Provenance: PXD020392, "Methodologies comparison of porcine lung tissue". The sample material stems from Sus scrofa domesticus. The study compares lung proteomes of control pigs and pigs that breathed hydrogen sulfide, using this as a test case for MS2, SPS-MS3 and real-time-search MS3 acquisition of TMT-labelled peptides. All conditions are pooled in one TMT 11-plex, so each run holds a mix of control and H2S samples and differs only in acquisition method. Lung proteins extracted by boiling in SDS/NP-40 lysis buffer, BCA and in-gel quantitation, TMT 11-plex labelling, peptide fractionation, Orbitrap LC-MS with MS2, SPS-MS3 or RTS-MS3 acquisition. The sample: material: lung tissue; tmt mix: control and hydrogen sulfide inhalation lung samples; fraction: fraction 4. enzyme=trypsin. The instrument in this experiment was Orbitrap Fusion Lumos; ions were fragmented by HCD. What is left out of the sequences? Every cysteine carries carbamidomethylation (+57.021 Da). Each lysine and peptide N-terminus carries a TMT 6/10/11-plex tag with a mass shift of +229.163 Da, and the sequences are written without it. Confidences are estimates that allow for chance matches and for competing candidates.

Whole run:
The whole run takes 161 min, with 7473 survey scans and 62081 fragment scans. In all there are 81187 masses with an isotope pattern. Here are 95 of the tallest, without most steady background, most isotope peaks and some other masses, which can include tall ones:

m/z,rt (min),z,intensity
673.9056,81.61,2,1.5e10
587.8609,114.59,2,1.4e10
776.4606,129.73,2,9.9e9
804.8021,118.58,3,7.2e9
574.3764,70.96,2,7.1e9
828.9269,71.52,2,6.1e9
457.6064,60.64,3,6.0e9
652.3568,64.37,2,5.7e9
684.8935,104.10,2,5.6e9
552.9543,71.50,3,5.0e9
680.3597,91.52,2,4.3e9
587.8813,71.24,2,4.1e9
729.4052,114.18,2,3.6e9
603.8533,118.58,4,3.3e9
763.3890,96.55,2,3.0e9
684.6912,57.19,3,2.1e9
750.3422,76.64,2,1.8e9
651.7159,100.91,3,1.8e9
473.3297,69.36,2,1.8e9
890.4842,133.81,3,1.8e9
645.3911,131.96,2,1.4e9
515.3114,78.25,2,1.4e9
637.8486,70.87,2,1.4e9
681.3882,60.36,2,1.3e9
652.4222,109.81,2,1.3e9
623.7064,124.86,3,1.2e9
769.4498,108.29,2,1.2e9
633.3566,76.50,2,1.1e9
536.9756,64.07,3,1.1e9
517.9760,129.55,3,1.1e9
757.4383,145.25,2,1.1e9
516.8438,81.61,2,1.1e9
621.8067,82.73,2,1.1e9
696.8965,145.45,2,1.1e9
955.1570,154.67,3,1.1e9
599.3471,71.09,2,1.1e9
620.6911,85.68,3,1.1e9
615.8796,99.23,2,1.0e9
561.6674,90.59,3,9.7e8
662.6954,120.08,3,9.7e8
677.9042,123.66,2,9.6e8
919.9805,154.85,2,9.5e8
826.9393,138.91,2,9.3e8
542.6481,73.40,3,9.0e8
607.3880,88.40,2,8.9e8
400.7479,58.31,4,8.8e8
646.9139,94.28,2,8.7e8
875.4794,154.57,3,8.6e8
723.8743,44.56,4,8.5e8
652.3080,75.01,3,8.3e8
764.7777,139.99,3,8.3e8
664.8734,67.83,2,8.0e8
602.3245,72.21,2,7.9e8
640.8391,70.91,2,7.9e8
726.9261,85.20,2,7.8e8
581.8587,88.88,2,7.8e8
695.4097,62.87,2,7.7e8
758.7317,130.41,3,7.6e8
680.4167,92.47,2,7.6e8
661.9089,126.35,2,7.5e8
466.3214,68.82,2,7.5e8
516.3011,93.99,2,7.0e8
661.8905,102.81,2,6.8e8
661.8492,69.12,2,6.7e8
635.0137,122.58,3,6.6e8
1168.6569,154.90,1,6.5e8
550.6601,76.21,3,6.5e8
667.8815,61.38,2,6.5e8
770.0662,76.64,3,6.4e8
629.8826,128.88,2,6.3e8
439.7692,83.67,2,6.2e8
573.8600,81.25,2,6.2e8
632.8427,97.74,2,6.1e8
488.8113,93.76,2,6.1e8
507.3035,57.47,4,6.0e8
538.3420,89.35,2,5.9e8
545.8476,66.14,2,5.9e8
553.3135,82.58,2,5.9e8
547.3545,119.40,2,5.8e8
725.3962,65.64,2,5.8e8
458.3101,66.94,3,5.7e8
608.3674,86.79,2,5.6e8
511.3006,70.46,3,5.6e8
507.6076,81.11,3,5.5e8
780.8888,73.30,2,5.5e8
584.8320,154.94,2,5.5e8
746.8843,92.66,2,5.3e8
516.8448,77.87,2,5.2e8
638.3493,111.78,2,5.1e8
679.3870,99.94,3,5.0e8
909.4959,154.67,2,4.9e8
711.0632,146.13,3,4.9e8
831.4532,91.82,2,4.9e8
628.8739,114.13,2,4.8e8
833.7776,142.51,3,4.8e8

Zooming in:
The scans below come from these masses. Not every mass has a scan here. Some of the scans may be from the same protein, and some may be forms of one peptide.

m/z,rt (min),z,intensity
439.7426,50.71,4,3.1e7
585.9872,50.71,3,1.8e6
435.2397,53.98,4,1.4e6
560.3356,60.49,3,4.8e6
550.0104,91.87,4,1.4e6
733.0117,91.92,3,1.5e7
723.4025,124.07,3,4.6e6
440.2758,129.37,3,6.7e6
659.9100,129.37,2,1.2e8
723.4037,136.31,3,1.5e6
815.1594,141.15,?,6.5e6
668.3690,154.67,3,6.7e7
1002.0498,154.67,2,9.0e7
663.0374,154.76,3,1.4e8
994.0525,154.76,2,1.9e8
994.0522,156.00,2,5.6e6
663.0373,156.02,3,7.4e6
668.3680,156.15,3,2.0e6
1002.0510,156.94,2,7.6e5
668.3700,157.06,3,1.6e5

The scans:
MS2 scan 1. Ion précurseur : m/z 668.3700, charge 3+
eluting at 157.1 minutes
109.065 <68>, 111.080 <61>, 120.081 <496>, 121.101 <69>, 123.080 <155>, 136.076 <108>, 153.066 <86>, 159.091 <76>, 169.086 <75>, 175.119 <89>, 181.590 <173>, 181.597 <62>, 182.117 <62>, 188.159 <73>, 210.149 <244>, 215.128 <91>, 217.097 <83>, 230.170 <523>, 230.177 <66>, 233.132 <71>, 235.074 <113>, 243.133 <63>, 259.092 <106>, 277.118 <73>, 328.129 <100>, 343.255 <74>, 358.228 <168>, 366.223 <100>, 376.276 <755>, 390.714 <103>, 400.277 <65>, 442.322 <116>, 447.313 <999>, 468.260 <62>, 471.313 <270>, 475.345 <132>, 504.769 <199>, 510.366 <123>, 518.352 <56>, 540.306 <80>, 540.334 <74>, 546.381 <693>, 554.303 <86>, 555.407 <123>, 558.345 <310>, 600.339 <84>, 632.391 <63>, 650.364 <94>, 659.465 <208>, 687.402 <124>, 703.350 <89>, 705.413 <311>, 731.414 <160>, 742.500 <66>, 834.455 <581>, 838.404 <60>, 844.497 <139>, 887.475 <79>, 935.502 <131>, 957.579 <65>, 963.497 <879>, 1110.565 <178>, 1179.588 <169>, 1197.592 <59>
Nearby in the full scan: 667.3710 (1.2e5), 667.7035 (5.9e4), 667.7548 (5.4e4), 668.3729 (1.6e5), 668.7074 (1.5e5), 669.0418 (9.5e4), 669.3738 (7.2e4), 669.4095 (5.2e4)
Fragment matches:
  376.276 y1 +K
  447.313 y2 +A
  546.381 y3 +V
  659.465 y4 +L
  358.228 b1 +Q
  471.313 b2 +L
  558.345 b3 +S
  705.413 b4 +F
  834.455 b5 +E
  963.497 b6 +E
  1110.565 b7 +F
  1197.592 b8 +S
  742.500 y5-64
  540.334 b3-18
  687.402 b4-18
  1179.588 b8-18
  935.502 a6
  235.074 SM[Oxidation] internal
  259.092 EE internal
  277.118 FE internal
  120.081 F immonium
  230.170 cleaved tag
Proposed peptides:
  QLSFEEFSM[Oxidation]LVAK [0.99]
Source protein: Protein S100-A9 (A0A8D1FV20)

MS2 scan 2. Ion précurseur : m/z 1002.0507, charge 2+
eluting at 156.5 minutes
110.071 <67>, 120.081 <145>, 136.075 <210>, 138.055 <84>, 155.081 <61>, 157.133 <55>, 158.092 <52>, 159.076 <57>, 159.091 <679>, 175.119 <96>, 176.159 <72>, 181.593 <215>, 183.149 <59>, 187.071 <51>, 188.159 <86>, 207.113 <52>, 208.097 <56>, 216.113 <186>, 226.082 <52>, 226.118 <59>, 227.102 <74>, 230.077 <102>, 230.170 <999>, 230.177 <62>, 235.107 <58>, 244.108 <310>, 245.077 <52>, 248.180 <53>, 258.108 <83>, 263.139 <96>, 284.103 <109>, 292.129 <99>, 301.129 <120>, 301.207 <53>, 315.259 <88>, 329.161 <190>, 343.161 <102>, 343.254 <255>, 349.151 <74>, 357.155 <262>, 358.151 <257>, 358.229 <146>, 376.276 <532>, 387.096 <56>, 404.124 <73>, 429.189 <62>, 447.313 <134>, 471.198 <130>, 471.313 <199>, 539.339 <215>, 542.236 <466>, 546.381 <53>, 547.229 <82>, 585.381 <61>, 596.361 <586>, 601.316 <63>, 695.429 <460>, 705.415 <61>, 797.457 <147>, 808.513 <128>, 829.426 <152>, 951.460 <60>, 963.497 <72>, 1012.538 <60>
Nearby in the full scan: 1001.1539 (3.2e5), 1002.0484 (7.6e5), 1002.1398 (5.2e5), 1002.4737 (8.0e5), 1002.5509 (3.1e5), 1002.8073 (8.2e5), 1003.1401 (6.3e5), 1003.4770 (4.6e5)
Same neutral mass as scan 1, at another charge. Shared peaks include scan 1's b1, b2, b4, b6, y1, y2 and y3.
Fragment matches:
  376.276 y1 +K
  447.313 y2 +A
  546.381 y3 +V
  358.229 b1 +Q
  471.313 b2 +L
  705.415 b4 +SF
  963.497 b6 +EE
  120.081 F immonium
  230.170 cleaved tag
Proposed peptides:
  QLSFEEFSM[Oxidation]LVAK [0.90]
Source protein: Protein S100-A9 (A0A8D1FV20)

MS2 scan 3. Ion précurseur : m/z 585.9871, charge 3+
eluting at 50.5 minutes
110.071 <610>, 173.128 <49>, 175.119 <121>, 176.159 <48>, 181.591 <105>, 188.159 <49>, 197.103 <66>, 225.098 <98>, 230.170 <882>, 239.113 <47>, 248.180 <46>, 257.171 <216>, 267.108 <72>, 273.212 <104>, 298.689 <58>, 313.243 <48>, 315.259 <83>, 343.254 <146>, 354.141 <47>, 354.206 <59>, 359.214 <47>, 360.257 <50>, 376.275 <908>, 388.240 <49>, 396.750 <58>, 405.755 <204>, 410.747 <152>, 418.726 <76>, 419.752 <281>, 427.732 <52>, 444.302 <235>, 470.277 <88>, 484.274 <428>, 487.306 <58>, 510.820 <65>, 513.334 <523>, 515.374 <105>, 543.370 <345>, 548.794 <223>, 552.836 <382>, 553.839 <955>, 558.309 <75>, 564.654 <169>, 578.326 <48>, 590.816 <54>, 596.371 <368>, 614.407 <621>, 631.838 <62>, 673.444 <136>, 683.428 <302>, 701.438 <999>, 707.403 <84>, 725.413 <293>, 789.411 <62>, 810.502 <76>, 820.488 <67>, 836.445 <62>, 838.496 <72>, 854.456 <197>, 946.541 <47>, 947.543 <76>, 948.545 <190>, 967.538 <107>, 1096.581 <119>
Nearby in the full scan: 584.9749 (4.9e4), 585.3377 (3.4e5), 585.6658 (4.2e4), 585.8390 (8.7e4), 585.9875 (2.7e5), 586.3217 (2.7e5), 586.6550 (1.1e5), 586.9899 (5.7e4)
Fragment matches:
  376.275 y1 +K
  513.334 y2 +H
  257.171 y2^2
  789.411 y4 +EM[Oxidation]
  343.254 b1 +L
  444.302 b2 +T
  543.370 b3 +V
  614.407 b4 +A
  701.438 b5 +S
  838.496 b6 +H
  419.752 b6^2
  967.538 b7 +E
  484.274 b7^2
  1096.581 b8 +E
  548.794 b8^2
  596.371 y3-64
  725.413 y4-64
  854.456 y5-64
  683.428 b5-18
  820.488 b6-18
  410.747 b6-18^2
  315.259 a1
  515.374 a3
  673.444 a5
  810.502 a6
  564.654 precursor-64^3
  197.103 SH-28 internal
  225.098 SH internal
  239.113 HE-28 internal
  267.108 HE internal
  354.141 SHE internal
  110.071 H immonium
  230.170 cleaved tag
Proposed peptides:
  LTVASHEEM[Oxidation]HK [0.99]
Source protein: Protein S100-A9 (A0A8D1FV20)

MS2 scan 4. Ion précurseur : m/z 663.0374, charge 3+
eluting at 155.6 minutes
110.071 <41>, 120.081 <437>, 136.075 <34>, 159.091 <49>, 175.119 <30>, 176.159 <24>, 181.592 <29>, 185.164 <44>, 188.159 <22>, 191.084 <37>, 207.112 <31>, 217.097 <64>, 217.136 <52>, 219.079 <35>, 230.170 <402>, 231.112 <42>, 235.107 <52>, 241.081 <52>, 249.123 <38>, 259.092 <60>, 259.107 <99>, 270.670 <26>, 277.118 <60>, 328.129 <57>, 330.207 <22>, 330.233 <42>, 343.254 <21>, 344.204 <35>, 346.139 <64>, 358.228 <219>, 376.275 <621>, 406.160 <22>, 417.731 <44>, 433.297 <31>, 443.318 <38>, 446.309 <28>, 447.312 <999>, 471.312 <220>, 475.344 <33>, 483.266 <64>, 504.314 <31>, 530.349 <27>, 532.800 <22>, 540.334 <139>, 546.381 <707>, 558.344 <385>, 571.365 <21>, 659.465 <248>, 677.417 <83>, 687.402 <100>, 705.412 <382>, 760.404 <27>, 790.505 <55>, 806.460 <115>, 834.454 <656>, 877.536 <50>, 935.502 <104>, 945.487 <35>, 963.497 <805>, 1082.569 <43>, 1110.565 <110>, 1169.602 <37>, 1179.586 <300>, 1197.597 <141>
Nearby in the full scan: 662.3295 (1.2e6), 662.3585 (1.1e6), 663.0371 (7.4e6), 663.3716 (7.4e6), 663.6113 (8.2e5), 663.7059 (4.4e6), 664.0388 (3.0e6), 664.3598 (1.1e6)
Compared with scan 2, this peptide measures about 16.00 Da lighter. The peaks in common include scan 2's b1, b2, b4, b6, y1, y2 and y3.
Fragment matches:
  376.275 y1 +K
  447.312 y2 +A
  546.381 y3 +V
  659.465 y4 +L
  330.233 y4^2
  790.505 y5 +M
  877.536 y6 +S
  358.228 b1 +Q
  471.312 b2 +L
  558.344 b3 +S
  705.412 b4 +F
  834.454 b5 +E
  963.497 b6 +E
  1110.565 b7 +F
  1197.597 b8 +S
  540.334 b3-18
  687.402 b4-18
  945.487 b6-18
  1179.586 b8-18
  443.318 a2
  530.349 a3
  677.417 a4
  806.460 a5
  935.502 a6
  1082.569 a7
  1169.602 a8
  191.084 SM-28 internal
  207.112 SF-28 internal
  217.097 SF-18 internal
  219.079 SM internal
  235.107 SF internal
  241.081 EE-18 internal
  249.123 FE-28 internal
  259.092 EE internal
  259.107 FE-18 internal
  277.118 FE internal
  406.160 FEE internal
  120.081 F immonium
  230.170 cleaved tag
Proposed peptides:
  QLSFEEFSMLVAK [0.99]
Source protein: Protein S100-A9 (A0A8D1FV20)

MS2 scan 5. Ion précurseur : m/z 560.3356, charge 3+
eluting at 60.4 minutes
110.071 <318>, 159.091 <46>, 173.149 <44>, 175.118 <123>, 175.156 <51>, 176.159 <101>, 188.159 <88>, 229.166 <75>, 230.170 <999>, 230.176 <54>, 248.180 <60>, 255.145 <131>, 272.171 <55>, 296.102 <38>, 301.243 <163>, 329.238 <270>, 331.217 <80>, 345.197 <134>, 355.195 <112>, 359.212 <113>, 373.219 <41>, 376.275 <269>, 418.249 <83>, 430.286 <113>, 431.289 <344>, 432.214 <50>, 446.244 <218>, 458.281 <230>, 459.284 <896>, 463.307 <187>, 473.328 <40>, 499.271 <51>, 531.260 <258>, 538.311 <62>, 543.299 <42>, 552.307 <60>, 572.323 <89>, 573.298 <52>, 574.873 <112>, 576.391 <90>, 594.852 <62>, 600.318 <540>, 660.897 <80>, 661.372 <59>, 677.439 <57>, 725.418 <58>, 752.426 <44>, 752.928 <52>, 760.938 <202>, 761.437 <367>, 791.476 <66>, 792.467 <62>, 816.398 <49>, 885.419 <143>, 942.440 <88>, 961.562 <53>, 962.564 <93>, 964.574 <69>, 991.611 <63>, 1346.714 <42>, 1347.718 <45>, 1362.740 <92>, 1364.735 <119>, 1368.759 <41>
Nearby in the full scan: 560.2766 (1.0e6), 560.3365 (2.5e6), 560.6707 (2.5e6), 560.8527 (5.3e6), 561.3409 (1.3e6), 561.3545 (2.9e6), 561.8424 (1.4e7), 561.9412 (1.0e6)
Fragment matches:
  376.275 y1 +K
  463.307 y2 +S
  576.391 y3 +L
  677.439 y4 +T
  791.476 y5 +N
  574.873 y6^2 +K
  660.897 y8^2 +GD
  359.212 b1 +E
  531.260 b3 +GD
  552.307 b6^2 +KNT
  543.299 b6-18^2
  331.217 a1
  230.170 cleaved tag
Proposed peptides:
  EGDKNTLSK [0.99]
Source protein: Protein S100-A6 (S100A6, Q2EN75)

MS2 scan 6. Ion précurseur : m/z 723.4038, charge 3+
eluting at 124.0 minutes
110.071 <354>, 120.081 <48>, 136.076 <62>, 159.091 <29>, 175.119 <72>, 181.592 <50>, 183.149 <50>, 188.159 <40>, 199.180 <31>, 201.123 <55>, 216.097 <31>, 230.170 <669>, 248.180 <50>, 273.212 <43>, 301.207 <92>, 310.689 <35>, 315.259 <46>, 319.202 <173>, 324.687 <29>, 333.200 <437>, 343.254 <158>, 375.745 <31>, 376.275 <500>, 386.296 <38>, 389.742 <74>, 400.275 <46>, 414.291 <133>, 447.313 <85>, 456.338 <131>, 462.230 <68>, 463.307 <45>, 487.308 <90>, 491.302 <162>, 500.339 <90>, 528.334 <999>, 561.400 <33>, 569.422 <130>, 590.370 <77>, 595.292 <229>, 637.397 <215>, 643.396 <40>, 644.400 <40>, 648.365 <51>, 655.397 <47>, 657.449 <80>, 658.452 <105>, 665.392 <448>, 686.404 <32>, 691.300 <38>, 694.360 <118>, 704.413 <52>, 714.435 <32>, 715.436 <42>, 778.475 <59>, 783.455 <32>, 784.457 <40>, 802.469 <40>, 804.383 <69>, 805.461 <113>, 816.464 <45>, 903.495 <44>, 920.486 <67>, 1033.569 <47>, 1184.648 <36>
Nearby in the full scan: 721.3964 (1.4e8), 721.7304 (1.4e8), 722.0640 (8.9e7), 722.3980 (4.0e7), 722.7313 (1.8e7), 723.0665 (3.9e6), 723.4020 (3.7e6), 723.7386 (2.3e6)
Fragment matches:
  376.275 y1 +K
  491.302 y2 +D
  590.370 y3 +V
  704.413 y4 +N
  805.461 y5 +T
  920.486 y6 +D
  1033.569 y7 +L
  301.207 b1 +A
  414.291 b2 +I
  528.334 b3 +N
  665.392 b4 +H
  333.200 b4^2
  778.475 b5 +I
  389.742 b5^2
  686.404 y4-18
  648.365 b4-17
  324.687 b4-17^2
  273.212 a1
  386.296 a2
  500.339 a3
  637.397 a4
  216.097 TN internal
  110.071 H immonium
  230.170 cleaved tag
Proposed peptides:
  AINHILEDLDTNVDK [0.99]
Source protein: Protein S100-A9 (A0A8D1FV20)

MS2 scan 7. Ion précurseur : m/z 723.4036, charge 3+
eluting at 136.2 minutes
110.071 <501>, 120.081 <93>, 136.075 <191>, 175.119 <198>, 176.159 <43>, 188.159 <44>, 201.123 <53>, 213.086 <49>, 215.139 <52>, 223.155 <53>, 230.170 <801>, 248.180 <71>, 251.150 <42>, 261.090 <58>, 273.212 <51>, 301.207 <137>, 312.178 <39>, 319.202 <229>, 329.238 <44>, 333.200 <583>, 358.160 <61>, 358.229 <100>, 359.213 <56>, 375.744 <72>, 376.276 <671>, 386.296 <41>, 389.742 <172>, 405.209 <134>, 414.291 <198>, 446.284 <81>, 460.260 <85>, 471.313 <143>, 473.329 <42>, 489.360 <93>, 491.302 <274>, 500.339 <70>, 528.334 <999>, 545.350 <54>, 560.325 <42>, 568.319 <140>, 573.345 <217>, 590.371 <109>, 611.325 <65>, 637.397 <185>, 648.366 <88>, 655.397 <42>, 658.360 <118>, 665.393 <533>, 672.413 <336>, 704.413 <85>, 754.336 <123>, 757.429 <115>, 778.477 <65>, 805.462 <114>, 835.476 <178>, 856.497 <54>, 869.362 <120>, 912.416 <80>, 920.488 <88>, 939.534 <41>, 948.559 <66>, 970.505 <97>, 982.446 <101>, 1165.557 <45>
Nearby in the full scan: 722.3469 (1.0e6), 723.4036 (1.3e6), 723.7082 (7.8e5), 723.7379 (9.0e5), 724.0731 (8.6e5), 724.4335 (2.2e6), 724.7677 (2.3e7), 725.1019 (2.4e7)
The same precursor as scan 6, but 12 min later. The peaks in common include that scan's b5, b5^2, y1, y2, y3, y4, y5 and y6.
Fragment matches:
  376.276 y1 +K
  491.302 y2 +D
  590.371 y3 +V
  704.413 y4 +N
  805.462 y5 +T
  920.488 y6 +D
  301.207 b1 +A
  414.291 b2 +I
  528.334 b3 +N
  665.393 b4 +H
  333.200 b4^2
  778.477 b5 +I
  389.742 b5^2
  446.284 b6^2 +L
  568.319 b8^2 +ED
  573.345 y3-17
  648.366 b4-17
  273.212 a1
  386.296 a2
  500.339 a3
  637.397 a4
  223.155 HI-28 internal
  251.150 HI internal
  358.160 LED internal
  110.071 H immonium
  230.170 cleaved tag
Proposed peptides:
  AINHILEDLDTNVDK [0.99]
Source protein: Protein S100-A9 (A0A8D1FV20)

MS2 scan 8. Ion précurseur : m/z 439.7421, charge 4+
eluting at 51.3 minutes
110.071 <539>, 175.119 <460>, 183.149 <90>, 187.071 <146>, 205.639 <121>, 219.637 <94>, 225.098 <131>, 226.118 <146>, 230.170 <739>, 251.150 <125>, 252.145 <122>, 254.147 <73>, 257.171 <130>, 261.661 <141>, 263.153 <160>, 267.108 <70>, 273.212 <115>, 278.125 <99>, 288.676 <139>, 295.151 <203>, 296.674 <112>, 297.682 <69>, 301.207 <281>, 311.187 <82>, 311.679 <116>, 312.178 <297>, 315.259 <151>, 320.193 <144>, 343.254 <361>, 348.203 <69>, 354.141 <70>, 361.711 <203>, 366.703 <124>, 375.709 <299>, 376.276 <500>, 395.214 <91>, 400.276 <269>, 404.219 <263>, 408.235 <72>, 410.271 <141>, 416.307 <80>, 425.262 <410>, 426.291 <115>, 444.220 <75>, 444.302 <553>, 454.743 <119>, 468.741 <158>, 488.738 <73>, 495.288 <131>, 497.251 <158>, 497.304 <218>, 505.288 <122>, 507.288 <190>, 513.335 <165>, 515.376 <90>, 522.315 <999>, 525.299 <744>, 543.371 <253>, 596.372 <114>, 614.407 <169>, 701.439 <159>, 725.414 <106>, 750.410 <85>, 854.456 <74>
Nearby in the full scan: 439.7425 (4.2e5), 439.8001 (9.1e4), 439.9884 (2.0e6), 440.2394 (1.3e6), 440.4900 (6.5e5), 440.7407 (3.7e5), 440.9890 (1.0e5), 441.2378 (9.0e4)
The same neutral mass as scan 3, at another charge. Recurring here: that scan's b1, b2, b3, b4, b5, y1, y2 and y2^2.
Fragment matches:
  376.276 y1 +K
  513.335 y2 +H
  257.171 y2^2
  395.214 y4^2 +EM[Oxidation]
  343.254 b1 +L
  444.302 b2 +T
  543.371 b3 +V
  614.407 b4 +A
  701.439 b5 +S
  596.372 y3-64
  725.414 y4-64
  854.456 y5-64
  426.291 b2-18
  315.259 a1
  416.307 a2
  515.376 a3
  354.141 SHE internal
  110.071 H immonium
  230.170 cleaved tag
Proposed peptides:
  LTVASHEEM[Oxidation]HK [0.99]
Source protein: Protein S100-A9 (A0A8D1FV20)
Likely co-fragmented peptide: AHSPQGEGEIPLHR [z=4] - y1 175.119, y2 312.178, y3 425.262, y4 522.315, b3 525.299, b5 750.410

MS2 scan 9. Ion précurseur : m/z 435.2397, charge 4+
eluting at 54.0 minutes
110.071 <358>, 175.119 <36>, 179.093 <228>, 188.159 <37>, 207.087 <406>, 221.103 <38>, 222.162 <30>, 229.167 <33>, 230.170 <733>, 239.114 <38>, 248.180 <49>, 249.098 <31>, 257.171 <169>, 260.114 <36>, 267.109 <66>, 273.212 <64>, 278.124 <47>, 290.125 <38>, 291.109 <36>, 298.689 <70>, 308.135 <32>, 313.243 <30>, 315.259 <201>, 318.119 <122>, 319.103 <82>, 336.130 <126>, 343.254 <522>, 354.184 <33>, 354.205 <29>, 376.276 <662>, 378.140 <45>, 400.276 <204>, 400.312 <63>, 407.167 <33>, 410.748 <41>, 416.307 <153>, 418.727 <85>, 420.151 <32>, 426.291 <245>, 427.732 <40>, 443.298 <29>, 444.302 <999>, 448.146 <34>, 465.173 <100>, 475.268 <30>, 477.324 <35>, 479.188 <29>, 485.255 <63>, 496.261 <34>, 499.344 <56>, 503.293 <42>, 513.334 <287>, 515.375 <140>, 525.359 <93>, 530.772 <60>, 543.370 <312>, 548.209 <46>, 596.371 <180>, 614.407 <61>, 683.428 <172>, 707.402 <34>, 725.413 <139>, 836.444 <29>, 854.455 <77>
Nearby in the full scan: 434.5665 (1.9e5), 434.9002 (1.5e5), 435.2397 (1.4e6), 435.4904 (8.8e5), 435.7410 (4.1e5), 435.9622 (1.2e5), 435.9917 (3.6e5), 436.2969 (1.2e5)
Relative to scan 8, the neutral mass is about 18.01 Da lighter. Shared peaks include scan 8's b1, b2, b3, b4, y1, y2 and y2^2. Moved by the same mass: scan 8's b5 to 683.428.
Fragment matches:
  376.276 y1 +K
  513.334 y2 +H
  257.171 y2^2
  343.254 b1 +L
  444.302 b2 +T
  543.370 b3 +V
  614.407 b4 +A
  683.428 b5 +S[Dehydrated]
  410.748 b6^2 +H
  475.268 b7^2 +E
  596.371 y3-64
  725.413 y4-64
  854.455 y5-64
  426.291 b2-18
  525.359 b3-18
  315.259 a1
  416.307 a2
  515.375 a3
  179.093 S[Dehydrated]H-28 internal
  207.087 S[Dehydrated]H internal
  239.114 HE-28 internal
  249.098 HE-18 internal
  260.114 AS[Dehydrated]H-18 internal
  267.109 HE internal
  278.124 AS[Dehydrated]H internal
  318.119 S[Dehydrated]HE-18 internal
  336.130 S[Dehydrated]HE internal
  407.167 AS[Dehydrated]HE internal
  465.173 S[Dehydrated]HEE internal
  110.071 H immonium
  230.170 cleaved tag
Proposed peptides:
  LTVAS[Dehydrated]HEEM[Oxidation]HK [0.85]
  another sequence or form [0.15]
Source protein: Protein S100-A9 (A0A8D1FV20)

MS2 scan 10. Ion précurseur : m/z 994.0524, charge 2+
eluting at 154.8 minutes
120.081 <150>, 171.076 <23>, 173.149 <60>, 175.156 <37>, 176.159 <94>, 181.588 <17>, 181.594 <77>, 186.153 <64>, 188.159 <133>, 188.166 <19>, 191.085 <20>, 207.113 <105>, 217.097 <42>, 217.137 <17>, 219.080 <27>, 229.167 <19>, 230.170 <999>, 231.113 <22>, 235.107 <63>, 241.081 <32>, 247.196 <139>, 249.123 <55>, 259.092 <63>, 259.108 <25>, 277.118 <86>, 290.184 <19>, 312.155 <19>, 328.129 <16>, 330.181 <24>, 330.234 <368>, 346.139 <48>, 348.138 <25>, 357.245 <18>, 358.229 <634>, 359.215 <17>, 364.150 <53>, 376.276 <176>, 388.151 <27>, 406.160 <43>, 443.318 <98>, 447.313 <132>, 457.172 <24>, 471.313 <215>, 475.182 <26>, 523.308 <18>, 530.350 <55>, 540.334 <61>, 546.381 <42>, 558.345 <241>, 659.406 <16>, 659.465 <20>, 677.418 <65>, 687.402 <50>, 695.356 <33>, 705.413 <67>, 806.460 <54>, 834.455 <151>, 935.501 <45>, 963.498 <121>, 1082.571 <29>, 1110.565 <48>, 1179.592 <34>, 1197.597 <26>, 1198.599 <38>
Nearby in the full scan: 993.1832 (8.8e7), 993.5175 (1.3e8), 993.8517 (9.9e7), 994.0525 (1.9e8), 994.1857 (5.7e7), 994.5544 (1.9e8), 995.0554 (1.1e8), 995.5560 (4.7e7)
The same neutral mass as scan 4, at another charge. Shared peaks include that scan's b5, b6, b7, b8, y1, y2, y3 and y4.
Fragment matches:
  376.276 y1 +K
  447.313 y2 +A
  546.381 y3 +V
  659.465 y4 +L
  358.229 b1 +Q
  471.313 b2 +L
  558.345 b3 +S
  705.413 b4 +F
  834.455 b5 +E
  963.498 b6 +E
  1110.565 b7 +F
  1197.597 b8 +S
  540.334 b3-18
  687.402 b4-18
  1179.592 b8-18
  330.234 a1
  443.318 a2
  530.350 a3
  677.418 a4
  806.460 a5
  935.501 a6
  1082.571 a7
  191.085 SM-28 internal
  207.113 SF-28 internal
  217.097 SF-18 internal
  219.080 SM internal
  235.107 SF internal
  241.081 EE-18 internal
  249.123 FE-28 internal
  259.092 EE internal
  259.108 FE-18 internal
  277.118 FE internal
  346.139 SFE-18 internal
  364.150 SFE internal
  388.151 FEE-18 internal
  406.160 FEE internal
  120.081 F immonium
  230.170 cleaved tag
  1198.599 b8 M+1
Proposed peptides:
  QLSFEEFSMLVAK [0.99]
Source protein: Protein S100-A9 (A0A8D1FV20)

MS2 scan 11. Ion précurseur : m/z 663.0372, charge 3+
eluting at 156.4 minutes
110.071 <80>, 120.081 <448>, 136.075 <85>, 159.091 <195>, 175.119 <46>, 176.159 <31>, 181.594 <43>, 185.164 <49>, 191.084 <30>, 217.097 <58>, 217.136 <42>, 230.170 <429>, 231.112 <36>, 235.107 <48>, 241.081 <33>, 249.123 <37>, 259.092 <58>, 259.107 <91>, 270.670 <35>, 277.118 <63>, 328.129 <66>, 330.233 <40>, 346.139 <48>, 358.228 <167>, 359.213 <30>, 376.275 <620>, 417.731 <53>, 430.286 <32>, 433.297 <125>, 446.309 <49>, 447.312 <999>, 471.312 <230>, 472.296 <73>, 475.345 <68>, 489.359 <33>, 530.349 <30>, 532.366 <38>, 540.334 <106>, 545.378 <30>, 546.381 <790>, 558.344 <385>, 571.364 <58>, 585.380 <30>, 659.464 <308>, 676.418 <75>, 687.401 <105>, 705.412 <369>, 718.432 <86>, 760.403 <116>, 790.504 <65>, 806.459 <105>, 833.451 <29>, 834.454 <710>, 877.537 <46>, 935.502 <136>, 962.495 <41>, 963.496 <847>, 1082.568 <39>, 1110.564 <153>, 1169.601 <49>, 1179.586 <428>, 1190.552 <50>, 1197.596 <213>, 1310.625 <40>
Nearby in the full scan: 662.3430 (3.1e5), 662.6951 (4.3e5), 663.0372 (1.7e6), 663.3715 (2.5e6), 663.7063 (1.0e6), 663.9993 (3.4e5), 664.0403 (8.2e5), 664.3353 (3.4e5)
Same neutral mass as scan 10, at another charge, but 2 min later. Shared peaks include that scan's b5, b6, b7, b8, y1, y2, y3 and y4.
Fragment matches:
  376.275 y1 +K
  447.312 y2 +A
  546.381 y3 +V
  659.464 y4 +L
  330.233 y4^2
  790.504 y5 +M
  877.537 y6 +S
  358.228 b1 +Q
  471.312 b2 +L
  558.344 b3 +S
  705.412 b4 +F
  834.454 b5 +E
  963.496 b6 +E
  1110.564 b7 +F
  1197.596 b8 +S
  430.286 y2-17
  540.334 b3-18
  687.401 b4-18
  1179.586 b8-18
  1310.625 b9-18
  530.349 a3
  806.459 a5
  935.502 a6
  1082.568 a7
  1169.601 a8
  217.097 SF-18 internal
  235.107 SF internal
  241.081 EE-18 internal
  249.123 FE-28 internal
  259.092 EE internal
  259.107 FE-18 internal
  277.118 FE internal
  120.081 F immonium
  230.170 cleaved tag
Proposed peptides:
  QLSFEEFSMLVAK [0.99]
Source protein: Protein S100-A9 (A0A8D1FV20)

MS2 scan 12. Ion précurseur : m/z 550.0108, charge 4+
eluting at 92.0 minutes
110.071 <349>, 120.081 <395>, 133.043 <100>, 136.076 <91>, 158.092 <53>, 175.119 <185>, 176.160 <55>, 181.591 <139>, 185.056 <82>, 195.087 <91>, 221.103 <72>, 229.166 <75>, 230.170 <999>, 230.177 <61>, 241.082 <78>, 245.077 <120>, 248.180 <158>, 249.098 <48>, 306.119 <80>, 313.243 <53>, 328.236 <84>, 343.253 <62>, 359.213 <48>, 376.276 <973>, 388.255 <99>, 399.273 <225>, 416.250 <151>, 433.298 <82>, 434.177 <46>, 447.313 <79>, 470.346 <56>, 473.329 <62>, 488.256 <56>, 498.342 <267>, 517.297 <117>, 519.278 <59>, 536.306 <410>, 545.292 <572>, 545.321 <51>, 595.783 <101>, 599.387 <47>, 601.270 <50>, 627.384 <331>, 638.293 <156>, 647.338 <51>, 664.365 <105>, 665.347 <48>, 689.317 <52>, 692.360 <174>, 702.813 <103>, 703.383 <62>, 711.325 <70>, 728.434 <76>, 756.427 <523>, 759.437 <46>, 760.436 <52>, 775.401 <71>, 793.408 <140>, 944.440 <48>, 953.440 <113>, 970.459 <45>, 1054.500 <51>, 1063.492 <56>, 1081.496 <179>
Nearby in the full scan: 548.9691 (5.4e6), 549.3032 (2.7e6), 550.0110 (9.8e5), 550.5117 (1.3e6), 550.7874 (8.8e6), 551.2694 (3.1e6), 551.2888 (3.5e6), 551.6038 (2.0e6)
Fragment matches:
  376.276 y1 +K
  536.306 y2 +C
  665.347 y3 +E
  416.250 b1 +W
  545.292 b2 +E
  692.360 b3 +F
  793.408 b4 +T
  953.440 b5 +C
  1081.496 b6 +Q
  638.293 b8^2 +HG
  702.813 b9^2 +E
  519.278 y2-17
  647.338 y3-18
  775.401 b4-18
  1063.492 b6-18
  601.270 b7-17^2
  388.255 a1
  517.297 a2
  664.365 a3
  195.087 HG internal
  110.071 H immonium
  120.081 F immonium
  133.043 C(cam) immonium
  230.170 cleaved tag
Proposed peptides:
  WEFTCQHGEQECK [0.99]
Source protein: Gamma-interferon-inducible-lysosomal thiol reductase (IFI30, B3SP85)

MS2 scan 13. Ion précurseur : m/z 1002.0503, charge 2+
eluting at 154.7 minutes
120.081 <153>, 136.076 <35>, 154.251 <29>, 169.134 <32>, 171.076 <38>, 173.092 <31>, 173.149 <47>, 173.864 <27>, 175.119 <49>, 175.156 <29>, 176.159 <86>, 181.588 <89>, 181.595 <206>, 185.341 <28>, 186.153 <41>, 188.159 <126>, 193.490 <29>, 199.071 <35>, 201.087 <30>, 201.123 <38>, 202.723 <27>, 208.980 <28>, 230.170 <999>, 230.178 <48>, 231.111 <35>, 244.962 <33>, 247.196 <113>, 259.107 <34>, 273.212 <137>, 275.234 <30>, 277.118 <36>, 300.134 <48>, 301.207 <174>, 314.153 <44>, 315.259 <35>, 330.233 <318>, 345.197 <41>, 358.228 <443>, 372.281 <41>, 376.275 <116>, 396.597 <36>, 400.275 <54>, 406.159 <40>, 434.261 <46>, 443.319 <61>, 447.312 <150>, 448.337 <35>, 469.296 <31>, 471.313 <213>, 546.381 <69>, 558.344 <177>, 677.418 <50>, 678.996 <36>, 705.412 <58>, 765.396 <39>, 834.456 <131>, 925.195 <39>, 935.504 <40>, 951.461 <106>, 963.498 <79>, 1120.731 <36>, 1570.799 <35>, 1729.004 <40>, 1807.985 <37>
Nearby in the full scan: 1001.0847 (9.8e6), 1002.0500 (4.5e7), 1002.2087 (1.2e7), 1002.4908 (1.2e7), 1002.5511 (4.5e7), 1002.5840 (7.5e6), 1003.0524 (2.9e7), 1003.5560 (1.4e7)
The same precursor as scan 2, but 2 min earlier. Shared peaks include scan 2's b1, b2, b4, b6, y1, y2 and y3.
Fragment matches:
  376.275 y1 +K
  447.312 y2 +A
  546.381 y3 +V
  358.228 b1 +Q
  471.313 b2 +L
  558.344 b3 +S
  705.412 b4 +F
  834.456 b5 +E
  963.498 b6 +E
  330.233 a1
  443.319 a2
  677.418 a4
  935.504 a6
  406.159 FEE internal
  120.081 F immonium
  230.170 cleaved tag
Proposed peptides:
  QLSFEEFSM[Oxidation]LVAK [0.99]
Source protein: Protein S100-A9 (A0A8D1FV20)

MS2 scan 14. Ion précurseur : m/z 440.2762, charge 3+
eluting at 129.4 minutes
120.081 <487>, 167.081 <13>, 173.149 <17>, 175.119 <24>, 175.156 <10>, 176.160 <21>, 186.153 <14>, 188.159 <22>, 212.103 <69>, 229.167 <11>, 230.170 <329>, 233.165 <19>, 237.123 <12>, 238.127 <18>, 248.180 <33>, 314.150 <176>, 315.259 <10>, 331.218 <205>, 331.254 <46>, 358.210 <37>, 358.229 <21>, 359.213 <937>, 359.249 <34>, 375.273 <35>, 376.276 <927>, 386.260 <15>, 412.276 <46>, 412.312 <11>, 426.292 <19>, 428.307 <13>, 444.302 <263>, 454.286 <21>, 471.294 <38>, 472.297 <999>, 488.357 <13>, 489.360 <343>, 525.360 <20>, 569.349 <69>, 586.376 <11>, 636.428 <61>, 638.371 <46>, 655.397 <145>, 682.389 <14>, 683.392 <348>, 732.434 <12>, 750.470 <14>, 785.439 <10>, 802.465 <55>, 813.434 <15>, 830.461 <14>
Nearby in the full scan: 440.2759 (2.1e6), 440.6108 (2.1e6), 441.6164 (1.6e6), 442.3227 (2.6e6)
Fragment matches:
  376.276 y1 +K
  489.360 y2 +L
  636.428 y3 +F
  750.470 y4 +N
  359.213 b1 +E
  472.297 b2 +L
  569.349 b3 +P
  683.392 b4 +N
  830.461 b5 +F
  359.249 y1-17
  454.286 b2-18
  813.434 b5-17
  331.218 a1
  444.302 a2
  655.397 a4
  802.465 a5
  212.103 PN internal
  120.081 F immonium
  230.170 cleaved tag
Proposed peptides:
  ELPNFLK [0.99]
Source protein: Protein S100-A9 (A0A8D1FV20)

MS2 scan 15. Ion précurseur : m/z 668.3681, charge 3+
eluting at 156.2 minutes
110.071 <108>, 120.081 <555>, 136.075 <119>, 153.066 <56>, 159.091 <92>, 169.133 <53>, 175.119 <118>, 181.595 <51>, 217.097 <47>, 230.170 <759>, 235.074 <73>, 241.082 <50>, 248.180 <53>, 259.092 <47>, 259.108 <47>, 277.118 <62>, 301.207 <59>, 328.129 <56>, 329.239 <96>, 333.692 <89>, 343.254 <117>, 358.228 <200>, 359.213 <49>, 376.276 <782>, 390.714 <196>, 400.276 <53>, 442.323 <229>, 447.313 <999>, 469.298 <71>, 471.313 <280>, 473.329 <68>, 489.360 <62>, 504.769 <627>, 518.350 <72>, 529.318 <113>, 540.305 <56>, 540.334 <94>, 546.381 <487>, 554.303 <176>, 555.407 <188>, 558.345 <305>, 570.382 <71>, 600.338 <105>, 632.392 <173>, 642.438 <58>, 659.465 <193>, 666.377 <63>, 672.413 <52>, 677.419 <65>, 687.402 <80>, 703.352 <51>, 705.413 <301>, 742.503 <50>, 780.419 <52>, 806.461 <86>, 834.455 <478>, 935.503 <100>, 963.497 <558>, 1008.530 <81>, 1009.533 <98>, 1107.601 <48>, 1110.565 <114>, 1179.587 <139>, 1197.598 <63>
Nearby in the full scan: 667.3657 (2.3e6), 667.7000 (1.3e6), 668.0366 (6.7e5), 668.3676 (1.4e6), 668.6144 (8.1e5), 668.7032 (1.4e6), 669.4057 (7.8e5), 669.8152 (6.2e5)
Same neutral mass as scan 13, in a different charge state. Shared peaks include scan 13's b2, b3, b4, b5, b6, y1, y2 and y3.
Fragment matches:
  376.276 y1 +K
  447.313 y2 +A
  546.381 y3 +V
  659.465 y4 +L
  358.228 b1 +Q
  471.313 b2 +L
  558.345 b3 +S
  705.413 b4 +F
  834.455 b5 +E
  963.497 b6 +E
  1110.565 b7 +F
  1197.598 b8 +S
  642.438 y4-17
  742.503 y5-64
  540.334 b3-18
  687.402 b4-18
  1179.587 b8-18
  677.419 a4
  806.461 a5
  935.503 a6
  235.074 SM[Oxidation] internal
  241.082 EE-18 internal
  259.092 EE internal
  259.108 FE-18 internal
  277.118 FE internal
  120.081 F immonium
  230.170 cleaved tag
Proposed peptides:
  QLSFEEFSM[Oxidation]LVAK [0.99]
Source protein: Protein S100-A9 (A0A8D1FV20)
Likely co-fragmented peptide: LGEHNIDVLEGNEQFINAAK [z=4] - b2 400.276, y3 518.350, b3 529.318, y4 632.392, b4 666.377, b5 780.419, b7 1008.530, b8 1107.601

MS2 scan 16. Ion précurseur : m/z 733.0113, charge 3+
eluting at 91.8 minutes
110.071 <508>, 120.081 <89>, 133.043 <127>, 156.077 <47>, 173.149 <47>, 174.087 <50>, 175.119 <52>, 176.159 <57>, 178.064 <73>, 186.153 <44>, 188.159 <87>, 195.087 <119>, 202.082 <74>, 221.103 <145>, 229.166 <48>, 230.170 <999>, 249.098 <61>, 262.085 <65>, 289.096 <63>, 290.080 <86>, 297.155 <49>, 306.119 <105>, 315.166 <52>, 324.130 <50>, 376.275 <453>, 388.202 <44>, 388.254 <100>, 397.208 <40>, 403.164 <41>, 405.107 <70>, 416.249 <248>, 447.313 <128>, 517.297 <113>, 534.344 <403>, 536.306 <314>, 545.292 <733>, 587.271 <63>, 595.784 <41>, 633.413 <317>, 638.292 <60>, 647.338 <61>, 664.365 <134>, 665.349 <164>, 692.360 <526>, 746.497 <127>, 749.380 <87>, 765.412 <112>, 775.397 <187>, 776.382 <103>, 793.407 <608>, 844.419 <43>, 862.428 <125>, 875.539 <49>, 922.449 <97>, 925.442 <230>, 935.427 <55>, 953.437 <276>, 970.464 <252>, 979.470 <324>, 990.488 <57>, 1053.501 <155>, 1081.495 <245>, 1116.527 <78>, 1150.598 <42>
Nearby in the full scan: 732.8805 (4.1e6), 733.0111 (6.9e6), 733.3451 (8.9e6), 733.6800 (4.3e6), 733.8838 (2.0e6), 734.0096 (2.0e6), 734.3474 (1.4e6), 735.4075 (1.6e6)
Same neutral mass as scan 12, in a different charge state and at about the same time. Shared peaks include that scan's b3, b4, b5, b6, b8^2, y1, y2 and y3.
Fragment matches:
  376.275 y1 +K
  536.306 y2 +C
  665.349 y3 +E
  397.208 y4^2 +Q
  922.449 y5 +E
  979.470 y6 +G
  1116.527 y7 +H
  416.249 b1 +W
  545.292 b2 +E
  692.360 b3 +F
  793.407 b4 +T
  953.437 b5 +C
  1081.495 b6 +Q
  638.292 b8^2 +HG
  647.338 y3-18
  776.382 y4-17
  388.202 y4-18^2
  775.397 b4-18
  935.427 b5-18
  388.254 a1
  517.297 a2
  664.365 a3
  765.412 a4
  925.442 a5
  1053.501 a6
  195.087 HG internal
  262.085 TC internal
  289.096 CQ internal
  290.080 EC internal
  306.119 HGE-18 internal
  324.130 HGE internal
  110.071 H immonium
  120.081 F immonium
  133.043 C(cam) immonium
  230.170 cleaved tag
Proposed peptides:
  WEFTCQHGEQECK [0.99]
Source protein: Gamma-interferon-inducible-lysosomal thiol reductase (IFI30, B3SP85)

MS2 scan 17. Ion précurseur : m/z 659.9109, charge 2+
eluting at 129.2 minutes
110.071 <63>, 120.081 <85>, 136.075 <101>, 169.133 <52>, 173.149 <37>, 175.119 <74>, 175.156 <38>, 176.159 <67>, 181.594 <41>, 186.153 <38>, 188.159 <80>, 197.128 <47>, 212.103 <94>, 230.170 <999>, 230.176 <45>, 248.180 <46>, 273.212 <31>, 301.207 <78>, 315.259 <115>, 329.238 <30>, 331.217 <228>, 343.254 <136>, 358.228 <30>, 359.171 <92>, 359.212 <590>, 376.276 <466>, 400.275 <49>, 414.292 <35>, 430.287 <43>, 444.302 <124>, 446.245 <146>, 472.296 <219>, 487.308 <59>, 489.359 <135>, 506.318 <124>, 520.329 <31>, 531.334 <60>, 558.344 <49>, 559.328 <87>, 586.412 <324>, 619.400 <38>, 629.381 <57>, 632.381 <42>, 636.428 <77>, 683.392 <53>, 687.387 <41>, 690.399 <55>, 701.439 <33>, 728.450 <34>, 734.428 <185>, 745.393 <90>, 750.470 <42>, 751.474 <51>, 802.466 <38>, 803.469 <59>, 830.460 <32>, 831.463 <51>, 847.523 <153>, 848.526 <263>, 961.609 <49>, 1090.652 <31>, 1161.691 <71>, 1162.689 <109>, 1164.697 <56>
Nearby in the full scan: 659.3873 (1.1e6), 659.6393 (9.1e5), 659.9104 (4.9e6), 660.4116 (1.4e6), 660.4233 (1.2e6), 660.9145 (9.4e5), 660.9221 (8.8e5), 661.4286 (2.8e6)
The same neutral mass as scan 14, at another charge and at about the same time. Recurring here: scan 14's b1, b2, b4, b5, y1, y2, y3 and y4.
Fragment matches:
  376.276 y1 +K
  489.359 y2 +L
  636.428 y3 +F
  750.470 y4 +N
  847.523 y5 +P
  359.212 b1 +E
  472.296 b2 +L
  683.392 b4 +PN
  830.460 b5 +F
  619.400 y3-17
  331.217 a1
  444.302 a2
  802.466 a5
  359.171 PNF internal
  120.081 F immonium
  230.170 cleaved tag
Proposed peptides:
  ELPNFLK [0.99]
Source protein: Protein S100-A9 (A0A8D1FV20)

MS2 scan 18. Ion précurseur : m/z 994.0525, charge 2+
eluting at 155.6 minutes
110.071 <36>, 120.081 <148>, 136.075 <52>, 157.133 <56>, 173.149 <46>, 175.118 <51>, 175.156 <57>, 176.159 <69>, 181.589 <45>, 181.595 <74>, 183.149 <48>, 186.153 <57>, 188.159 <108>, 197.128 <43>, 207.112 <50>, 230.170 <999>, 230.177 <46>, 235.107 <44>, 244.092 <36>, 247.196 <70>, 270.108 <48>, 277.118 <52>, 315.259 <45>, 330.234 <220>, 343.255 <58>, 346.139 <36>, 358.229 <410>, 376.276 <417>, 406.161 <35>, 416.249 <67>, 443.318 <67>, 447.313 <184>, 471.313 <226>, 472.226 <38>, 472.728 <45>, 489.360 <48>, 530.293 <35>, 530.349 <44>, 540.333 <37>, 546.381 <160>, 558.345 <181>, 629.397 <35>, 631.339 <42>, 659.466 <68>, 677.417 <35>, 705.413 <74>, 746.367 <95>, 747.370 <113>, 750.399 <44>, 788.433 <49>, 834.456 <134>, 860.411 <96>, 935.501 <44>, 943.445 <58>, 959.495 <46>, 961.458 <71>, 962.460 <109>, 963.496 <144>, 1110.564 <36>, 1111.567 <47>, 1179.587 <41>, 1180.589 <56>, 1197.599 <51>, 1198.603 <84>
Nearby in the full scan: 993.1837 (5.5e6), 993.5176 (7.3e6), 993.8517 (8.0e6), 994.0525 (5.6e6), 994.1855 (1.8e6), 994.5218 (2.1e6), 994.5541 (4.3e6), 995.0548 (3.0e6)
Same neutral mass as scan 4, in a different charge state and at about the same time. The peaks in common include scan 4's b5, b6, b7, b8, y1, y2, y3 and y4.
Fragment matches:
  376.276 y1 +K
  447.313 y2 +A
  546.381 y3 +V
  659.466 y4 +L
  358.229 b1 +Q
  471.313 b2 +L
  558.345 b3 +S
  705.413 b4 +F
  834.456 b5 +E
  963.496 b6 +E
  1110.564 b7 +F
  1197.599 b8 +S
  540.333 b3-18
  1179.587 b8-18
  330.234 a1
  443.318 a2
  530.349 a3
  677.417 a4
  935.501 a6
  207.112 SF-28 internal
  235.107 SF internal
  277.118 FE internal
  406.161 FEE internal
  120.081 F immonium
  230.170 cleaved tag
  1111.567 b7 M+1
  1180.589 b8-18 M+1
Proposed peptides:
  QLSFEEFSMLVAK [0.99]
Source protein: Protein S100-A9 (A0A8D1FV20)
Likely co-fragmented peptide: WNTDNTLGTEIAIEDQICQGLK [z=3] - y2 489.360, b2 530.293, b3 631.339, b4 746.367, b5 860.411, b6 961.458

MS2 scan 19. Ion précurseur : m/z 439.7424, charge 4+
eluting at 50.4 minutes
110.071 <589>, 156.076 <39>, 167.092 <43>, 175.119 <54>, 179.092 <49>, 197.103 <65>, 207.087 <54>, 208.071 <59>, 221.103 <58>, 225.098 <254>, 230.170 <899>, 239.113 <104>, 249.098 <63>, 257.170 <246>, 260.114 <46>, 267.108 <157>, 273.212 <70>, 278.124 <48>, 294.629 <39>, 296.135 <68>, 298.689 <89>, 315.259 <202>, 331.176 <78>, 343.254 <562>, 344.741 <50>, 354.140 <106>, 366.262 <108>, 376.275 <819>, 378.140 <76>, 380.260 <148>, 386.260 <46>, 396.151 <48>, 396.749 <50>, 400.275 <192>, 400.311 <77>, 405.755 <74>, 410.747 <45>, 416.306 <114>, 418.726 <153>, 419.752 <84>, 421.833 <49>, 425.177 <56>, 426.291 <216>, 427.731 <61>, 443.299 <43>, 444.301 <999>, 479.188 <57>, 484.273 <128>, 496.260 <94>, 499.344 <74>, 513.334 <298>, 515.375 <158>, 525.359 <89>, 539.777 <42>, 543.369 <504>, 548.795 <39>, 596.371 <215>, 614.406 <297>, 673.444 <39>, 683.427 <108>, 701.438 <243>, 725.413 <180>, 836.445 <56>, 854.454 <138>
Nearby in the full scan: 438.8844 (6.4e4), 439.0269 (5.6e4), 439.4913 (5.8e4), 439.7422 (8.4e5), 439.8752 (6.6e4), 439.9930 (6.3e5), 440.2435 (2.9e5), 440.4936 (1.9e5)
Same neutral mass as scan 3, in a different charge state and at about the same time. The peaks in common include that scan's b4, b5, b6^2, b7^2, b8^2, y1, y2 and y2^2.
Fragment matches:
  376.275 y1 +K
  513.334 y2 +H
  257.170 y2^2
  343.254 b1 +L
  444.301 b2 +T
  543.369 b3 +V
  614.406 b4 +A
  701.438 b5 +S
  419.752 b6^2 +H
  484.273 b7^2 +E
  548.795 b8^2 +E
  596.371 y3-64
  725.413 y4-64
  854.454 y5-64
  426.291 b2-18
  525.359 b3-18
  683.427 b5-18
  410.747 b6-18^2
  315.259 a1
  416.306 a2
  515.375 a3
  673.444 a5
  197.103 SH-28 internal
  207.087 SH-18 internal
  225.098 SH internal
  239.113 HE-28 internal
  249.098 HE-18 internal
  267.108 HE internal
  278.124 ASH-18 internal
  296.135 ASH internal
  354.140 SHE internal
  378.140 HEE-18 internal
  396.151 HEE internal
  425.177 ASHE internal
  110.071 H immonium
  230.170 cleaved tag
Proposed peptides:
  LTVASHEEM[Oxidation]HK [0.99]
Source protein: Protein S100-A9 (A0A8D1FV20)

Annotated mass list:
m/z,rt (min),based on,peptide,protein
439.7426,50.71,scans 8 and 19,LTVASHEEM[Oxidation]HK,Protein S100-A9 (A0A8D1FV20)
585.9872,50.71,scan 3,LTVASHEEM[Oxidation]HK,Protein S100-A9 (A0A8D1FV20)
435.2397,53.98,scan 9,LTVAS[Dehydrated]HEEM[Oxidation]HK,Protein S100-A9 (A0A8D1FV20)
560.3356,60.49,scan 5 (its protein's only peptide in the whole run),EGDKNTLSK,S100A6 (rests on one peptide)
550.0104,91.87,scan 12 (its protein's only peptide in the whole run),WEFTCQHGEQECK,IFI30 (rests on one peptide)
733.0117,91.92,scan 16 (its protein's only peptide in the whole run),WEFTCQHGEQECK,IFI30 (rests on one peptide)
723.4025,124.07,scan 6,AINHILEDLDTNVDK,Protein S100-A9 (A0A8D1FV20)
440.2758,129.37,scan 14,ELPNFLK,Protein S100-A9 (A0A8D1FV20)
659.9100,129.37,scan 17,ELPNFLK,Protein S100-A9 (A0A8D1FV20)
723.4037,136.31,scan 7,AINHILEDLDTNVDK,Protein S100-A9 (A0A8D1FV20)
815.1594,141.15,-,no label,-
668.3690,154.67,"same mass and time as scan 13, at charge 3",QLSFEEFSM[Oxidation]LVAK,Protein S100-A9 (A0A8D1FV20)
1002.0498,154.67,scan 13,QLSFEEFSM[Oxidation]LVAK,Protein S100-A9 (A0A8D1FV20)
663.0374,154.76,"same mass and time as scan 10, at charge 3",QLSFEEFSMLVAK,Protein S100-A9 (A0A8D1FV20)
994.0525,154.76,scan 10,QLSFEEFSMLVAK,Protein S100-A9 (A0A8D1FV20)
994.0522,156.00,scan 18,QLSFEEFSMLVAK,Protein S100-A9 (A0A8D1FV20)
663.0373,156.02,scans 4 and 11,QLSFEEFSMLVAK,Protein S100-A9 (A0A8D1FV20)
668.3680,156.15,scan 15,QLSFEEFSM[Oxidation]LVAK,Protein S100-A9 (A0A8D1FV20)
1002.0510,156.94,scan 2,QLSFEEFSM[Oxidation]LVAK,Protein S100-A9 (A0A8D1FV20)
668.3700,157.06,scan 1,QLSFEEFSM[Oxidation]LVAK,Protein S100-A9 (A0A8D1FV20)

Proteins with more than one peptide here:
- Scans 1, 2, 3, 4, 6, 7, 8, 9, 10, 11, 13, 14, 15, 17, 18 and 19: 4 peptides of Protein S100-A9 (A0A8D1FV20). These scans cover residues 122-128 and 136-174 of its 222 residues.